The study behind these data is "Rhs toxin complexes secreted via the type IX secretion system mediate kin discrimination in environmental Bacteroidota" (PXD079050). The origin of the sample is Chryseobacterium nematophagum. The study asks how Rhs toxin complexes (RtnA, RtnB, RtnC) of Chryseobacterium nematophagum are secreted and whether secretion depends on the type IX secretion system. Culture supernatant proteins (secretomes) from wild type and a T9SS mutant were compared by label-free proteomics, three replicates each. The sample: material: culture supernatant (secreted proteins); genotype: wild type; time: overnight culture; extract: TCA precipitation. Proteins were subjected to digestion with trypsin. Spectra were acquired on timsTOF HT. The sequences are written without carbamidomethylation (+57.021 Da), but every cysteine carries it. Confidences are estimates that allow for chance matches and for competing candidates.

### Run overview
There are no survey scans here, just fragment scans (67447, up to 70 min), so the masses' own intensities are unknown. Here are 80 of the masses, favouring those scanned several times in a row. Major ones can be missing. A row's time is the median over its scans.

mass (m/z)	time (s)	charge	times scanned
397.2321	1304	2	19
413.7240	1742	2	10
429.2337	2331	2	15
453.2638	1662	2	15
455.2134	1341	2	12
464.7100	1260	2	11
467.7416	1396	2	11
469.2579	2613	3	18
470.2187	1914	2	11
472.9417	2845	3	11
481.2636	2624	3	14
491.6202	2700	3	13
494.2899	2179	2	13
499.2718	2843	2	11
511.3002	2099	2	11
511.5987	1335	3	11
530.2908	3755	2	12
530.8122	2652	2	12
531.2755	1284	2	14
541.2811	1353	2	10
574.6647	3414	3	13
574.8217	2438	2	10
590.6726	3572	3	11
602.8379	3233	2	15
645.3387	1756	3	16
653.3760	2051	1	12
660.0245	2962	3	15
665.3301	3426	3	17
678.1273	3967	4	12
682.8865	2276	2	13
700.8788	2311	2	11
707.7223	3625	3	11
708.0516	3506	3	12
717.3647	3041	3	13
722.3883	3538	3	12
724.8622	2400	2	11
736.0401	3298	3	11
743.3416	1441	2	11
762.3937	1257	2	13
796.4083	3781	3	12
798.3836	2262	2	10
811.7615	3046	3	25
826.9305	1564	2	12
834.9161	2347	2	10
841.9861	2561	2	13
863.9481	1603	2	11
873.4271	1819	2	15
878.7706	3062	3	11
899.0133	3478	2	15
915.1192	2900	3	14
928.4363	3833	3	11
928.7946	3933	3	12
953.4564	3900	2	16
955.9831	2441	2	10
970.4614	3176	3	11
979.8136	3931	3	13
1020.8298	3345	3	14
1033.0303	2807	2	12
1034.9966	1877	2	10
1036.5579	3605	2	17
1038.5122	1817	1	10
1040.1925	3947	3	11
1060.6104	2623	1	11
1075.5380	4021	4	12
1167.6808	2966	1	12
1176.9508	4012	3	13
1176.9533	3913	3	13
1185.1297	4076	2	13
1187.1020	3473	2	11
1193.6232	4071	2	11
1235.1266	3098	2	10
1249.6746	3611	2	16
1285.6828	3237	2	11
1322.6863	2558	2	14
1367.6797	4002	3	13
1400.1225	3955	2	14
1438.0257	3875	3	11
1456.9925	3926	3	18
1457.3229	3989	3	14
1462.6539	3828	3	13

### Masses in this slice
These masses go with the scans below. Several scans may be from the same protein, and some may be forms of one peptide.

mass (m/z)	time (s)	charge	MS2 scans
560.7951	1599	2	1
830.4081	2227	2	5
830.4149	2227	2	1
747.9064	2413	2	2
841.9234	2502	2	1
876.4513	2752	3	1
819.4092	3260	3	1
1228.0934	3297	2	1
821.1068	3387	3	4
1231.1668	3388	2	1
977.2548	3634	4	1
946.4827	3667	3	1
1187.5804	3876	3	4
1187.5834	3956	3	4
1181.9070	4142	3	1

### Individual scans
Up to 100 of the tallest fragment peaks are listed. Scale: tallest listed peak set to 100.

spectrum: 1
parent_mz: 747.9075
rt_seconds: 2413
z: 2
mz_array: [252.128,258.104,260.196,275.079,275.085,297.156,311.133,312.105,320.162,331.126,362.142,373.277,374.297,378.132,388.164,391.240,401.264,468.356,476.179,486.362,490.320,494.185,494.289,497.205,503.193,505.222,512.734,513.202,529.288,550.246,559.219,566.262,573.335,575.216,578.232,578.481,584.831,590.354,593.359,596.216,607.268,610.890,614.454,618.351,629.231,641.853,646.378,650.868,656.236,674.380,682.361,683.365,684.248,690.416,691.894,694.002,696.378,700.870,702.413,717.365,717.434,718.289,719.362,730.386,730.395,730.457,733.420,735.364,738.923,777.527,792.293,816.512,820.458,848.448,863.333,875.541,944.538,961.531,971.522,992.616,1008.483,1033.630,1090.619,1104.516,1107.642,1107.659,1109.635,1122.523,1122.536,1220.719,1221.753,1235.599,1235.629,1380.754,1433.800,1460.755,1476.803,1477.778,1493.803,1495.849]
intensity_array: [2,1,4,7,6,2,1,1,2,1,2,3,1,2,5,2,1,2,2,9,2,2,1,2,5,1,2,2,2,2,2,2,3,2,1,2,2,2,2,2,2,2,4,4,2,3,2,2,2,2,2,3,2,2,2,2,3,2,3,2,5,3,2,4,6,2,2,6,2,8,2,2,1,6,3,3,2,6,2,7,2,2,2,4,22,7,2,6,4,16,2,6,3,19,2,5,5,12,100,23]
Peaks accounted for: 260.20 y2+, 373.28 y3+, 486.36 y4+, 614.45 y5+, 777.53 y6+, 992.62 y8+, 1107.64 y9+, 1220.72 y10+, 1380.75 y11+, 275.08 b2+, 388.16 b3+, 503.19 b4+, 718.29 b6+, 505.22 b8++, 1122.52 b9+, 1235.60 b10+, 468.36 y4-H2O+, 1090.62 y9-NH3+, 682.36 y11-NH3++, 863.33 b7-H2O+, 1104.52 b9-H2O+, 331.13 int. DNT, 494.19 int. DNTY
Sequence: NCIDNTYKLILK
Conf.: 99%
Also possible: none found
Source protein: Streptolysin O (D1632_04100, A0A3M7LEK3)

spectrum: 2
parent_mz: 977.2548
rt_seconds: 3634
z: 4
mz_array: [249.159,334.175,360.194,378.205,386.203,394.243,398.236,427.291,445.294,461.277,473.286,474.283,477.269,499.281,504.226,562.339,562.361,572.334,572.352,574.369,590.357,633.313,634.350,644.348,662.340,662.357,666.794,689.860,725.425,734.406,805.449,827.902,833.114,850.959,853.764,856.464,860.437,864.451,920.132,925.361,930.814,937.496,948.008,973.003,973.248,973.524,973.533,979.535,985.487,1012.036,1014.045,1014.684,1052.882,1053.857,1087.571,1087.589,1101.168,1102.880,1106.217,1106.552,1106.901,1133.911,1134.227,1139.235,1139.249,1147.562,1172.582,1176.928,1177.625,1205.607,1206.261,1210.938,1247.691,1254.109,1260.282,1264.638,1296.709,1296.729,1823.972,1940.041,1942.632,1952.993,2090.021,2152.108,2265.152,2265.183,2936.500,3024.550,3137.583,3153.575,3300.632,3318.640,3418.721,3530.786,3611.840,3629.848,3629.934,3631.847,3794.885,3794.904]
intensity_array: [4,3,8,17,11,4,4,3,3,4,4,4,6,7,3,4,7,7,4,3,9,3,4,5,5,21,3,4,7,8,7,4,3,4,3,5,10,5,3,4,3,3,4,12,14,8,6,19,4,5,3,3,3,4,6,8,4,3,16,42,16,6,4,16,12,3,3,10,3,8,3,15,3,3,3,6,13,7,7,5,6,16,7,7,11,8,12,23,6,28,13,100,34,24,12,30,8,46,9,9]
Peaks accounted for: 734.41 y7+, 805.45 y8+, 973.53 y10+, 1087.57 y11+, 689.86 y13++, 1823.97 y17+, 948.01 y18++, 1012.04 y19++, 2152.11 y20+, 2265.18 y21+, 1247.69 y23++, 3024.55 y28+, 3153.58 y29+, 1106.22 y30+++, 1139.24 y31+++, 1176.93 y32+++, 3629.85 y33+, 378.21 b3+, 590.36 b5+, 1264.64 b22++, 3631.85 b33+, 3611.84 y33-H2O+, 360.19 b3-H2O+, 572.35 b5-H2O+, 864.45 b7-H2O+, 249.16 a2+, 562.36 a5+, 973.00 parent-NH3++++, 477.27 int. YTLV, 973.25 parent-NH3++++ isotope, 1106.55 y30+++ isotope
Sequence: LYTLVYESEENATKIEQALNFAYKNPAASITASQK
Conf.: 99%
Also possible: none found
Source protein: Streptolysin O (D1632_04100, A0A3M7LEK3)

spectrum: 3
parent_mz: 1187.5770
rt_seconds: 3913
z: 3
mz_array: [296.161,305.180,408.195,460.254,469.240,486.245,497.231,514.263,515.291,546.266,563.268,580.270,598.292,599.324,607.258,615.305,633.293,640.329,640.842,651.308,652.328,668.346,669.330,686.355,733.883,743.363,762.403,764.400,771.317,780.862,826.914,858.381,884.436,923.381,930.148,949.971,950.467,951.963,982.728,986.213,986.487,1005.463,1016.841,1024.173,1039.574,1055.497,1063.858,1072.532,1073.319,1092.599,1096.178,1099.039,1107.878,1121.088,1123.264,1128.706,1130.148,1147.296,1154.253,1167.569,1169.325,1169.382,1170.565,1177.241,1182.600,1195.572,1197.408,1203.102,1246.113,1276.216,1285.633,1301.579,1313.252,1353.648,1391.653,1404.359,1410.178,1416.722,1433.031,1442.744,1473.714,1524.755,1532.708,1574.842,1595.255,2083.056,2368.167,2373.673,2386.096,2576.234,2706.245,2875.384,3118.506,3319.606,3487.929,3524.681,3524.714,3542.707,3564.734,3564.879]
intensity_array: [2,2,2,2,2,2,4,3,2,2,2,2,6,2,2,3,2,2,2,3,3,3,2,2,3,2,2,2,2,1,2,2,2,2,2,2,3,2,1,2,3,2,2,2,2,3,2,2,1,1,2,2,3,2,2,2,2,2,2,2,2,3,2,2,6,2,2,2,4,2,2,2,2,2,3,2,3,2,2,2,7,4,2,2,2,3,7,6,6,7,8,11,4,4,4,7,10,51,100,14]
Peaks accounted for: 305.18 y3+, 762.40 y8+, 640.33 y12++, 949.97 y18++, 2083.06 y20+, 2576.23 y25+, 2875.38 y28+, 1473.71 y29++, 3118.51 y31+, 3319.61 y34+, 514.26 b6+, 615.31 b7+, 686.36 b8+, 743.36 b9+, 1072.53 b12+, 497.23 b6-NH3+, 598.29 b7-NH3+, 668.35 b8-H2O+, 669.33 b8-NH3+, 1055.50 b12-NH3+, 1391.65 b28-NH3++, 950.47 y18++ isotope
Sequence: QLGGSATAGLESSMSTLAGNFDSVRDFVVTGAEASK
Conf.: 90%
Also possible: none found
Source protein: Streptolysin O (D1632_04100, A0A3M7LEK3)

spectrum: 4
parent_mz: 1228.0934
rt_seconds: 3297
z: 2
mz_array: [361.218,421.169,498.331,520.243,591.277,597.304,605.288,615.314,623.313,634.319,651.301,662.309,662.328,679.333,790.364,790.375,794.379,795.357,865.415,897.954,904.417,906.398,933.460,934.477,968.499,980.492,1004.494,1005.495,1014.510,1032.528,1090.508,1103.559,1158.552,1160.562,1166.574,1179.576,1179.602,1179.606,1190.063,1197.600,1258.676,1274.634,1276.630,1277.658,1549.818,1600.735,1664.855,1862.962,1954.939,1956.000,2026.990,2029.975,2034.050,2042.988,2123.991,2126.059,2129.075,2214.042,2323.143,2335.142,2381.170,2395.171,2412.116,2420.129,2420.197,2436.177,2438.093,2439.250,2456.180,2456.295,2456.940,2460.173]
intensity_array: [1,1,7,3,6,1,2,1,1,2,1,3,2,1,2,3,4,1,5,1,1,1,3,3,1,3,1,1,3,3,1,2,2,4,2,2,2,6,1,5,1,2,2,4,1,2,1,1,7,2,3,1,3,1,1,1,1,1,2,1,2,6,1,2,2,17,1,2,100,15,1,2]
Peaks accounted for: 361.22 y3+, 623.31 y5+, 794.38 y7+, 865.42 y8+, 1166.57 y11+, 651.30 b8-H2O+
Sequence: [Gln->pyro-Glu]-QLGGSATAGLESSM[Oxidation]STLAGNFDSVR
Conf.: 90%
Also possible: none found
Source protein: Streptolysin O (D1632_04100, A0A3M7LEK3)
Likely co-fragmented peptide: DAAYVAAQNGTIVFVNTLDGSAAGK (2+), giving 421.17 b4+, 520.24 b5+, 591.28 b6+, 605.29 y7+, 662.31 b7+, 790.38 b8+, 904.42 b9+, 933.46 y10+, 1032.53 y11+, 1179.60 y12+, 1274.63 b13+, 1549.82 y16+, 1862.96 y19+

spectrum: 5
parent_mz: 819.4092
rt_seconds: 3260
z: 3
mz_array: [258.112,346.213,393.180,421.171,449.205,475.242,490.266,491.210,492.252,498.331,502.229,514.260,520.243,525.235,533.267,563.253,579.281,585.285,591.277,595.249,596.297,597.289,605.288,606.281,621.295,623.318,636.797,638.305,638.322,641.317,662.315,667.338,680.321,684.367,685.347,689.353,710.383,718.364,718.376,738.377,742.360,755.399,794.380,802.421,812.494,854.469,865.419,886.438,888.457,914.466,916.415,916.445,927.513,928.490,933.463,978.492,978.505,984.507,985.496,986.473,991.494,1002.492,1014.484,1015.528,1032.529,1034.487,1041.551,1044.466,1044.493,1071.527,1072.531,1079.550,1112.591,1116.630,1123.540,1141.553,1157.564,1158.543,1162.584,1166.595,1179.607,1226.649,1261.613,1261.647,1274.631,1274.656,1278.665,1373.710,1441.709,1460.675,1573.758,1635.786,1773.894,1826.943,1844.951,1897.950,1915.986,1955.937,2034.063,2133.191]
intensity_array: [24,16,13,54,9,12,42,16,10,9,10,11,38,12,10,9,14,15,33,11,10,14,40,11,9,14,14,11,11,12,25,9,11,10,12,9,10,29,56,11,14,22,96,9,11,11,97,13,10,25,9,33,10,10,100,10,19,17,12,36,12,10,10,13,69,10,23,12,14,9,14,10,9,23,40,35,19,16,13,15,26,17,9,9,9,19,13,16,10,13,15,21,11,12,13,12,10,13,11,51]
Relative to scan 4, the neutral mass is about 1.03 Da heavier. The peaks in common include scan 4's y5+, y7+, y8+ and y11+.
Peaks accounted for: 623.32 y5+, 794.38 y7+, 865.42 y8+, 978.51 y9+, 1079.55 y10+, 1166.60 y11+, 514.26 b6+, 985.50 b11+, 1072.53 b12+, 1141.55 b13-H2O+, 1460.68 b16-H2O+, 1573.76 b17-H2O+
Sequence: QLGGSATAGLESSMSTLAGNFDSVR
Conf.: 90%
Also possible: none found
Source protein: Streptolysin O (D1632_04100, A0A3M7LEK3)
Likely co-fragmented peptide: DAAYVAAQNGTIVFVNTLDGSAAGK (3+), giving 346.21 y4+, 421.17 b4+, 490.27 y6+, 520.24 b5+, 591.28 b6+, 605.29 y7+, 662.32 b7+, 718.38 y8+, 933.46 y10+, 1032.53 y11+, 1179.61 y12+, 1278.67 y13+

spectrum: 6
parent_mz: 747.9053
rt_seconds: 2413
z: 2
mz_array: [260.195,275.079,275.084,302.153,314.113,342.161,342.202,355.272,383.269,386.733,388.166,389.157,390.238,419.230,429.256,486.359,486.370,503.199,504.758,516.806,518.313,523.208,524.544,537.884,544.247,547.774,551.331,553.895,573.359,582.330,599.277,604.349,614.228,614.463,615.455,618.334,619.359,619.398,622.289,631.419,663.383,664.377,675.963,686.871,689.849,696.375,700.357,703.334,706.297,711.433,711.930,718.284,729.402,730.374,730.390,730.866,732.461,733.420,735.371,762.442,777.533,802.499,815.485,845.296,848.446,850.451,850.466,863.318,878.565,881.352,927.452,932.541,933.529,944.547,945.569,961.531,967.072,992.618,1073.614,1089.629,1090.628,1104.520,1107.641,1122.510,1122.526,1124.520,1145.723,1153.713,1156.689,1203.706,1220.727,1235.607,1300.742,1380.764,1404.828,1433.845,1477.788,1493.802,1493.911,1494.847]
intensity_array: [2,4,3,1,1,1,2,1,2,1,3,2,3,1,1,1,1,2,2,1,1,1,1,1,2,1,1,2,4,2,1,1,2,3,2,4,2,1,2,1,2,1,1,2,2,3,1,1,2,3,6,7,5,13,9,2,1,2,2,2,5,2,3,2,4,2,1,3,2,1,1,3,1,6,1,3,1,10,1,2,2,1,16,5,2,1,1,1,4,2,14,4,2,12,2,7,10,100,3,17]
Same precursor as scan 1 and at about the same time. The peaks in common include scan 1's y2+, y4+, y5+, y6+, y8+, y9+, y10+ and y11+.
Peaks accounted for: 260.20 y2+, 486.37 y4+, 614.46 y5+, 777.53 y6+, 878.57 y7+, 992.62 y8+, 1107.64 y9+, 1220.73 y10+, 1380.76 y11+, 275.08 b2+, 388.17 b3+, 503.20 b4+, 718.28 b6+, 881.35 b7+, 1122.53 b9+, 1235.61 b10+, 355.27 y3-H2O+, 1089.63 y9-H2O+, 1090.63 y9-NH3+, 1203.71 y10-NH3+, 863.32 b7-H2O+, 1104.52 b9-H2O+
Sequence: NCIDNTYKLILK
Conf.: 99%
Also possible: none found
Source protein: Streptolysin O (D1632_04100, A0A3M7LEK3)

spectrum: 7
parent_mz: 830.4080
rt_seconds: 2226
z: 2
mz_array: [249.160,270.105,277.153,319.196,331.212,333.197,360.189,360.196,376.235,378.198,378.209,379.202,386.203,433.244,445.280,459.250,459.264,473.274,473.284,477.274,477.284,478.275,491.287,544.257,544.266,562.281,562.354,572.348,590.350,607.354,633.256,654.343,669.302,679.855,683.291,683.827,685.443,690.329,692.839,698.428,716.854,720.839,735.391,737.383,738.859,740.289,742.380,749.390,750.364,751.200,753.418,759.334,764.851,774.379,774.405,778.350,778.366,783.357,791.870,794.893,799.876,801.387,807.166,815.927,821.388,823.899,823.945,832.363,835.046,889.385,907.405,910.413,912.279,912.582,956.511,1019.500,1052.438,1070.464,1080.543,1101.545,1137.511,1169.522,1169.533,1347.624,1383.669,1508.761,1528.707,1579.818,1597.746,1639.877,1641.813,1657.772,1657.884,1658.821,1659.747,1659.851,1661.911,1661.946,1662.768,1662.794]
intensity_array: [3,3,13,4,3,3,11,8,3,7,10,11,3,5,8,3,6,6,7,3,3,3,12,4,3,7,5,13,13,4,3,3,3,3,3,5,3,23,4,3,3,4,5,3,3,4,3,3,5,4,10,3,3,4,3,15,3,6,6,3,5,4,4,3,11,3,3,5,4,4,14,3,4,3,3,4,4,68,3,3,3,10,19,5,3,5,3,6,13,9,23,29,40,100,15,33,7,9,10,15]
Relative to scan 2, the neutral mass is about 2246.19 Da lighter. The peaks in common include scan 2's b3+ and b5+. Moved by the same mass: that scan's y28+ to 778.35 (y7+ here), y29+ to 907.41 (y8+ here), y33+ to 1383.67 (y12+ here).
Peaks accounted for: 319.20 y3+, 433.24 y4+, 562.28 y5+, 778.35 y7+, 907.41 y8+, 1070.46 y9+, 1169.53 y10+, 1383.67 y12+, 277.15 b2+, 378.20 b3+, 491.29 b4+, 590.35 b5+, 753.42 b6+, 544.27 y5-H2O+, 889.39 y8-H2O+, 1052.44 y9-H2O+, 683.83 y12-NH3++, 1528.71 y13-H2O+, 764.85 y13-H2O++, 360.19 b3-H2O+, 473.27 b4-H2O+, 572.35 b5-H2O+, 1080.54 b9-H2O+, 249.16 a2+, 821.39 parent-H2O++
Sequence: LYTLVYESEENATK
Conf.: 99%
Also possible: none found
Source protein: Streptolysin O (D1632_04100, A0A3M7LEK3)

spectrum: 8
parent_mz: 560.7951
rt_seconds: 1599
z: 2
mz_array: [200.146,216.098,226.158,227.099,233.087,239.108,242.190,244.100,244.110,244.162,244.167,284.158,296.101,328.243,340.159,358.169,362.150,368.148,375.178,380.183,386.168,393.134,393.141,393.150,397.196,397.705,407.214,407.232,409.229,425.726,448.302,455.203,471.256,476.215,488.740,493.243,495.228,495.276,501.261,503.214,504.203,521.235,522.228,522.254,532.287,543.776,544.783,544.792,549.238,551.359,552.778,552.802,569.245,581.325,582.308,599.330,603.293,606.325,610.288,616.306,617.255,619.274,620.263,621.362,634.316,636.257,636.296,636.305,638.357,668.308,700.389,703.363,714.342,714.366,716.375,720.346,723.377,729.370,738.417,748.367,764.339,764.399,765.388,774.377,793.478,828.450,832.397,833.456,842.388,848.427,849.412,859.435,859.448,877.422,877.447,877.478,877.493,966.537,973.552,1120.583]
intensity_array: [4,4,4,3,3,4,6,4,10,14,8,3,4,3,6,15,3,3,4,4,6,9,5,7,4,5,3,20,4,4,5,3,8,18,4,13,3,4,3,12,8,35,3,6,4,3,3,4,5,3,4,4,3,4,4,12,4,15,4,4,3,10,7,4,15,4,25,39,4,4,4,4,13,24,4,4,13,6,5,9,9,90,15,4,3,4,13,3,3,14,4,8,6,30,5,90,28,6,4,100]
Peaks accounted for: 244.17 y2+, 407.23 y3+, 522.25 y4+, 636.30 y5+, 764.40 y6+, 877.48 y7+, 532.29 y8++, 244.11 b2+, 599.33 b5+, 714.37 b6+, 877.42 b7+, 226.16 y2-H2O+, 619.27 y5-NH3+, 581.33 b5-H2O+, 582.31 b5-NH3+, 1120.58 parent+, 393.14 int. NDY, 471.26 int. IKND, 521.24 int. KNDY
Sequence: GWIKNDYPK
Conf.: 99%
Also possible: none found
Source protein: Streptolysin O (D1632_04100, A0A3M7LEK3)

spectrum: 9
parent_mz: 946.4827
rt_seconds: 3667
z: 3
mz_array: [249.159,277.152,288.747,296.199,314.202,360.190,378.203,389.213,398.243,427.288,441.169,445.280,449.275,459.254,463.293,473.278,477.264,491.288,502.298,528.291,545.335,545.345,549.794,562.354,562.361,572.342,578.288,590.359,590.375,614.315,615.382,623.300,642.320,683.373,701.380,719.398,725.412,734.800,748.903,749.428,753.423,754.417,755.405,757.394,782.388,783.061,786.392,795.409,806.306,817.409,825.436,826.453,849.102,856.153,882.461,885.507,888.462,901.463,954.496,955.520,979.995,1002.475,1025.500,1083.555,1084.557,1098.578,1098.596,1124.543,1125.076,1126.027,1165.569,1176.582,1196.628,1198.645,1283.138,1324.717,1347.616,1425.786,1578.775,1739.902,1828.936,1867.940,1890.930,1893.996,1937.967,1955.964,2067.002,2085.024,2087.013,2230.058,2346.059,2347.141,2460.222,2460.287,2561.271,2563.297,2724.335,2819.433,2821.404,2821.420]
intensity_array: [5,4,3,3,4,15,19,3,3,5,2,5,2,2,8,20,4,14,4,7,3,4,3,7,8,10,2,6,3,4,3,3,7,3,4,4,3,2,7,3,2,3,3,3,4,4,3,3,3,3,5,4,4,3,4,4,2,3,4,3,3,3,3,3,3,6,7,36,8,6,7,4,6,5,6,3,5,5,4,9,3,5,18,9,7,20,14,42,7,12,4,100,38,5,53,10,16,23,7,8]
Against scan 2, this peptide measures about 1068.56 Da lighter. The peaks in common include that scan's b3+ and b5+. Shifted by that mass: that scan's y17+ to 755.41 (y6+ here), y20+ to 1083.56 (y9+ here), y21+ to 1196.63 (y10+ here), y28+ to 1955.96 (y17+ here), y29+ to 2085.02 (y18+ here).
Peaks accounted for: 528.29 y4+, 642.32 y5+, 755.41 y6+, 826.45 y7+, 954.50 y8+, 1083.56 y9+, 1196.63 y10+, 1324.72 y11+, 1425.79 y12+, 748.90 y13++, 1739.90 y15+, 1955.96 y17+, 2085.02 y18+, 1124.54 y19++, 2347.14 y20+, 2460.22 y21+, 2561.27 y22+, 2724.34 y23+, 277.15 b2+, 378.20 b3+, 491.29 b4+, 590.36 b5+, 753.42 b6+, 882.46 b7+, 1098.58 b19++, 1937.97 y17-H2O+, 2067.00 y18-H2O+, 2230.06 y19-H2O+, 1165.57 y20-NH3++, 360.19 b3-H2O+, 473.28 b4-H2O+, 572.34 b5-H2O+, 249.16 a2+, 463.29 a4+, 562.36 a5+, 1084.56 y9+ isotope
Sequence: LYTLVYESEENATKIEQALNFAYK
Conf.: 99%
Also possible: none found
Source protein: Streptolysin O (D1632_04100, A0A3M7LEK3)

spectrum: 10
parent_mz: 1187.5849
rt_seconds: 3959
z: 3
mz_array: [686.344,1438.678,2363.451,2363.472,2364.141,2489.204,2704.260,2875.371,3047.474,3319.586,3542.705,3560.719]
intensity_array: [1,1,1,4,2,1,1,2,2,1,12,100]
Same precursor as scan 3. The peaks in common include that scan's b8+, y28+ and y34+.
Peaks accounted for: 2489.20 y24+, 2875.37 y28+, 3047.47 y30+, 3319.59 y34+, 686.34 b8+, 3560.72 parent+
Sequence: QLGGSATAGLESSMSTLAGNFDSVRDFVVTGAEASK
Conf.: 60%
Also possible: none found
Source protein: Streptolysin O (D1632_04100, A0A3M7LEK3), if the peptide is right

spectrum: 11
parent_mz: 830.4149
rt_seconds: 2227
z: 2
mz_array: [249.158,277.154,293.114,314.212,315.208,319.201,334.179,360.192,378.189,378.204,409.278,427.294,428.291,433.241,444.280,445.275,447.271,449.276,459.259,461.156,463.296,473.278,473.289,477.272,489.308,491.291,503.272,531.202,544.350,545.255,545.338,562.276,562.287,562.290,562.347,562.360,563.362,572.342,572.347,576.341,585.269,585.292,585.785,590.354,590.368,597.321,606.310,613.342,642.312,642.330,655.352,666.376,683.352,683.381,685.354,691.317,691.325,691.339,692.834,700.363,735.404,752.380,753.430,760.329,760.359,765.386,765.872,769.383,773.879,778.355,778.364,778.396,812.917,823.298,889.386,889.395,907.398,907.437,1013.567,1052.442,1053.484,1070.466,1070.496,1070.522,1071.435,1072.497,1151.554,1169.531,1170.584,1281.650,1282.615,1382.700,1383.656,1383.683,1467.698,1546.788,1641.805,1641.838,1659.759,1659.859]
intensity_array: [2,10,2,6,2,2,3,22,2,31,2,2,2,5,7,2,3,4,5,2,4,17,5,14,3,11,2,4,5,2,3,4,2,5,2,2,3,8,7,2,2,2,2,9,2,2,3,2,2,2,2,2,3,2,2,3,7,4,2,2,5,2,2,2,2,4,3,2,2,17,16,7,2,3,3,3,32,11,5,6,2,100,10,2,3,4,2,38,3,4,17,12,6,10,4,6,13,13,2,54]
Same precursor as scan 7 and at about the same time. Recurring here: scan 7's y3+, y4+, y5+, y7+, y8+, y9+, y10+ and y12+.
Peaks accounted for: 319.20 y3+, 433.24 y4+, 562.29 y5+, 691.33 y6+, 778.36 y7+, 907.40 y8+, 1070.47 y9+, 1169.53 y10+, 585.27 y10++, 1282.62 y11+, 1383.66 y12+, 773.88 y13++, 277.15 b2+, 378.20 b3+, 491.29 b4+, 590.35 b5+, 753.43 b6+, 545.26 y5-NH3+, 760.36 y7-H2O+, 889.39 y8-H2O+, 1052.44 y9-H2O+, 360.19 b3-H2O+, 473.28 b4-H2O+, 572.34 b5-H2O+, 735.40 b6-H2O+, 249.16 a2+, 562.36 a5+, 293.11 int. YE, 477.27 int. YTLV
Sequence: LYTLVYESEENATK
Conf.: 99%
Also possible: none found
Source protein: Streptolysin O (D1632_04100, A0A3M7LEK3)

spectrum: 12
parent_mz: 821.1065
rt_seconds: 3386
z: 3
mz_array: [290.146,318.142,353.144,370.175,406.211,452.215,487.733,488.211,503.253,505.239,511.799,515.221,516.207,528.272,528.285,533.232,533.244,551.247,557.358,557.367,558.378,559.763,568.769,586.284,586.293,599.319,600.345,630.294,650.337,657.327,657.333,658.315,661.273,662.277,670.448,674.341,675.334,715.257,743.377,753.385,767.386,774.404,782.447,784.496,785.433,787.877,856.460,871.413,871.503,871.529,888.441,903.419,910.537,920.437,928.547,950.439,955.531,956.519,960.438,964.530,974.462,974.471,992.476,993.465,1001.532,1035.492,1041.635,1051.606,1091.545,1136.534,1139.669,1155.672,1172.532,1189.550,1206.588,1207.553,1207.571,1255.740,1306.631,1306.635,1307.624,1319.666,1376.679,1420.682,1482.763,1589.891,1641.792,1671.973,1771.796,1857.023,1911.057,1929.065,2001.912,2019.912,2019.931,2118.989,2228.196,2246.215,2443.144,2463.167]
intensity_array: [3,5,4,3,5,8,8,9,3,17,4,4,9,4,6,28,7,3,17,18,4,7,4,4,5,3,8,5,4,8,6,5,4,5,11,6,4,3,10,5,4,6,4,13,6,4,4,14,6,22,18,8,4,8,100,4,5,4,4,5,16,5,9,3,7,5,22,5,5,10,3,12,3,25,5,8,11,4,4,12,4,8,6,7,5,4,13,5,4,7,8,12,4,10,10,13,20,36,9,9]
Peaks accounted for: 557.37 y5+, 670.45 y6+, 784.50 y7+, 871.53 y8+, 928.55 y9+, 1041.64 y10+, 1155.67 y11+, 1589.89 y15+, 1929.07 y18+, 2246.22 y21+, 370.18 b4+, 533.23 b5+, 630.29 b6+, 743.38 b7+, 1035.49 b9+, 1136.53 b10+, 1207.57 b11+, 1306.63 b12+, 1420.68 b13+, 910.54 y9-H2O+, 1911.06 y18-H2O+, 956.52 y18-NH3++, 2228.20 y21-H2O+, 353.14 b4-NH3+, 515.22 b5-H2O+, 516.21 b5-NH3+, 1189.55 b11-H2O+, 505.24 a5+, 503.25 int. YPIE, 528.29 int. PGYPI, 657.33 int. PGYPIE, 675.33 int. PIEYTA, 1307.62 b12+ isotope
Sequence: TNPGYPIEYTAVNIGSNLPVTIK
Conf.: 99%
Also possible: none found
Source protein: Streptolysin O (D1632_04100, A0A3M7LEK3)

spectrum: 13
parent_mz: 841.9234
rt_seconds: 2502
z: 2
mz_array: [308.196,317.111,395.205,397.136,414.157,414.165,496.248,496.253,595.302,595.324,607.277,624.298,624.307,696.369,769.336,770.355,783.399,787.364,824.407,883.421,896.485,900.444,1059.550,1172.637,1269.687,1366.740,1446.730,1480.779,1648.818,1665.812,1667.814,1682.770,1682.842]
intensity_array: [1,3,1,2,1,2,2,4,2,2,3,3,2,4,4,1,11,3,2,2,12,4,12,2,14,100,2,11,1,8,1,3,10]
Peaks accounted for: 395.21 y3+, 496.25 y4+, 595.32 y5+, 696.37 y6+, 783.40 y7+, 896.49 y8+, 1059.55 y9+, 1172.64 y10+, 1269.69 y11+, 1366.74 y12+, 1480.78 y13+, 317.11 b3+, 414.17 b4+, 624.30 b6+, 787.36 b7+, 900.44 b8+, 397.14 b4-NH3+, 607.28 b6-NH3+, 883.42 b8-NH3+, 1682.84 parent+, 308.20 int. PPL
Sequence: SDNPPLYISTVTYGR
Conf.: 50%
Also possible: SDNPPIYISTVTYGR [50%]
The I/L forms fit the peaks equally well.
Source protein: Streptolysin O (D1632_04100, A0A3M7LEK3)

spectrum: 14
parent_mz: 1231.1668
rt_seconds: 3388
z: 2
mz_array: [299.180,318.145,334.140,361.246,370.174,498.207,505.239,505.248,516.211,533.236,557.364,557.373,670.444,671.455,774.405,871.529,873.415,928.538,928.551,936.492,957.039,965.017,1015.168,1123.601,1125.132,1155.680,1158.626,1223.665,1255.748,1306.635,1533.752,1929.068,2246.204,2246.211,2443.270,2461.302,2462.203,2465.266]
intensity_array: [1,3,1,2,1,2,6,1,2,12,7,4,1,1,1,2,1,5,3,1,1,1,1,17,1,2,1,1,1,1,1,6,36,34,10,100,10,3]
The same neutral mass as scan 12, at another charge and at about the same time. The peaks in common include that scan's b12+, y5+, y6+, y8+, y9+, y11+, y18+ and y21+.
Peaks accounted for: 361.25 y3+, 557.36 y5+, 670.44 y6+, 871.53 y8+, 928.55 y9+, 1155.68 y11+, 1929.07 y18+, 2246.20 y21+, 1123.60 y21++, 370.17 b4+, 533.24 b5+, 1306.64 b12+, 1533.75 b14+, 516.21 b5-NH3+, 505.24 a5+, 2461.30 parent+, 318.15 int. PGY
Sequence: TNPGYPIEYTAVNIGSNLPVTIK
Conf.: 90%
Also possible: none found
Source protein: Streptolysin O (D1632_04100, A0A3M7LEK3)

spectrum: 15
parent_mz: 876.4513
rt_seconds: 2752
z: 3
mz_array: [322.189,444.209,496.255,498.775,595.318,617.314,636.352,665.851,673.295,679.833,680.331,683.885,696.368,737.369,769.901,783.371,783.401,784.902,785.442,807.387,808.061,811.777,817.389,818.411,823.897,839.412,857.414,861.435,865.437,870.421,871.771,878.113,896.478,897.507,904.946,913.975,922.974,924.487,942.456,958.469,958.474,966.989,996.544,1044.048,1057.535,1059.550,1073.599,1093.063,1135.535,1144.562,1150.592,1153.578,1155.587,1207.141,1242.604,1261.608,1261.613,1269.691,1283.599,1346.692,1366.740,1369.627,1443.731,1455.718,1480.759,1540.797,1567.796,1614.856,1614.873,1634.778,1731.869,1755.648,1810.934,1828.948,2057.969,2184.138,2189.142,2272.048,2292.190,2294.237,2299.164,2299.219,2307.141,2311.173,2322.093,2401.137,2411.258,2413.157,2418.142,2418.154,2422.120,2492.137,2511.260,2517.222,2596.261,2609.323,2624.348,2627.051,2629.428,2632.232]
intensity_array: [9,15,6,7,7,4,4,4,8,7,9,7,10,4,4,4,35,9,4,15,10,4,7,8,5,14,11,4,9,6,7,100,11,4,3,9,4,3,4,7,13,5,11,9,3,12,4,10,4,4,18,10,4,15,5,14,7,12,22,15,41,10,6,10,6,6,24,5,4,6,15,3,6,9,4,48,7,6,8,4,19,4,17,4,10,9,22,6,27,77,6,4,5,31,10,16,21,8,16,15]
Peaks accounted for: 496.26 y4+, 595.32 y5+, 696.37 y6+, 783.40 y7+, 896.48 y8+, 1059.55 y9+, 1269.69 y11+, 1366.74 y12+, 1810.93 y16+, 1044.05 y18++, 2184.14 y19+, 2299.16 y20+, 444.21 b4+, 1261.61 b11+, 679.83 b12++, 1455.72 b13+, 784.90 b14++, 1731.87 b15+, 922.97 b16++, 913.98 b16-H2O++, 680.33 b12++ isotope
Sequence: SQLDPYIKSDNPPIYISTVTYGR
Conf.: 50%
Also possible: SQIDPYIKSDNPPLYISTVTYGR [50%]
The I/L forms fit the peaks equally well.
Source protein: Streptolysin O (D1632_04100, A0A3M7LEK3)

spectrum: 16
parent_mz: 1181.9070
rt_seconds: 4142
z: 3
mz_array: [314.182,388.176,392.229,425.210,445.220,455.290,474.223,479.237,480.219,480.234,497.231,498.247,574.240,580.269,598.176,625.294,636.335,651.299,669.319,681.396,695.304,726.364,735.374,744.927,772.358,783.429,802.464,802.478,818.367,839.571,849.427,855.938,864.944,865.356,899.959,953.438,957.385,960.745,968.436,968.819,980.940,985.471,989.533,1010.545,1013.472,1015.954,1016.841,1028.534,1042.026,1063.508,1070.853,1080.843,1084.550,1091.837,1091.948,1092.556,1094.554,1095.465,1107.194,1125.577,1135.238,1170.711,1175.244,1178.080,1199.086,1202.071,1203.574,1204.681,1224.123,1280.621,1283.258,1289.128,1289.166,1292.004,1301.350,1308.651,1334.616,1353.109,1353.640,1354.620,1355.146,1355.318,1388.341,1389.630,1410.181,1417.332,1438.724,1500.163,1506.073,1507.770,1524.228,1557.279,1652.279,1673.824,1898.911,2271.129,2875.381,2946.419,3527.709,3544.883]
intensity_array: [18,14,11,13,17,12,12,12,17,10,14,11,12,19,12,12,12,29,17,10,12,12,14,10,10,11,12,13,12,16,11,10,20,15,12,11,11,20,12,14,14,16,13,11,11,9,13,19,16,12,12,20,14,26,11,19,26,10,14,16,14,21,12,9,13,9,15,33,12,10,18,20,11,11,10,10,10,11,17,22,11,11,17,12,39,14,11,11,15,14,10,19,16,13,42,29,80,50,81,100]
Peaks accounted for: 1898.91 y18+, 985.47 y19++, 1042.03 y20++, 1092.56 y21++, 2271.13 y22+, 2875.38 y28+, 2946.42 y29+, 1524.23 y30++, 1107.19 y34+++, 497.23 b6+, 669.32 b8+, 580.27 b7-H2O+, 651.30 b8-H2O+, 1202.07 b25-H2O++
Sequence: [Gln->pyro-Glu]-QLGGSATAGLESSMSTLAGNFDSVRDFVVTGAEASK
Conf.: 60%
Also possible: none found
Source protein: Streptolysin O (D1632_04100, A0A3M7LEK3), if the peptide is right

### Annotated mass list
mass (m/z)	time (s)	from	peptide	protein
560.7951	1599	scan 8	GWIKNDYPK	Streptolysin O (A0A3M7LEK3)
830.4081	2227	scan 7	LYTLVYESEENATK	Streptolysin O (A0A3M7LEK3)
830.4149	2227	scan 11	LYTLVYESEENATK	Streptolysin O (A0A3M7LEK3)
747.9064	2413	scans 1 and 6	NCIDNTYKLILK	Streptolysin O (A0A3M7LEK3)
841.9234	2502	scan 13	SDNPPLYISTVTYGR (I or L uncertain)	Streptolysin O (A0A3M7LEK3)
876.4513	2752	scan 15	SQLDPYIKSDNPPIYISTVTYGR (I or L uncertain)	Streptolysin O (A0A3M7LEK3)
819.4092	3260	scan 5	QLGGSATAGLESSMSTLAGNFDSVR	Streptolysin O (A0A3M7LEK3)
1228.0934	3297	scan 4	[Gln->pyro-Glu]-QLGGSATAGLESSM[Oxidation]STLAGNFDSVR	Streptolysin O (A0A3M7LEK3)
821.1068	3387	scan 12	TNPGYPIEYTAVNIGSNLPVTIK	Streptolysin O (A0A3M7LEK3)
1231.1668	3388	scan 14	TNPGYPIEYTAVNIGSNLPVTIK	Streptolysin O (A0A3M7LEK3)
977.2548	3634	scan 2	LYTLVYESEENATKIEQALNFAYKNPAASITASQK	Streptolysin O (A0A3M7LEK3)
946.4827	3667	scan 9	LYTLVYESEENATKIEQALNFAYK	Streptolysin O (A0A3M7LEK3)
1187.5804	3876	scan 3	QLGGSATAGLESSMSTLAGNFDSVRDFVVTGAEASK	Streptolysin O (A0A3M7LEK3)
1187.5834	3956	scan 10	QLGGSATAGLESSMSTLAGNFDSVRDFVVTGAEASK (uncertain)	Streptolysin O (A0A3M7LEK3), if the peptide is right
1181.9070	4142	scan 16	[Gln->pyro-Glu]-QLGGSATAGLESSMSTLAGNFDSVRDFVVTGAEASK (uncertain)	Streptolysin O (A0A3M7LEK3), if the peptide is right

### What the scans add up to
- Scans 1, 2, 3, 4, 5, 6, 7, 8, 9, 11, 12, 13, 14 and 15: 10 peptides of Streptolysin O (D1632_04100, A0A3M7LEK3). These scans cover residues 237-303, 319-377 and 386-397 of its 534 residues. Scans 10 and 16 may belong here too.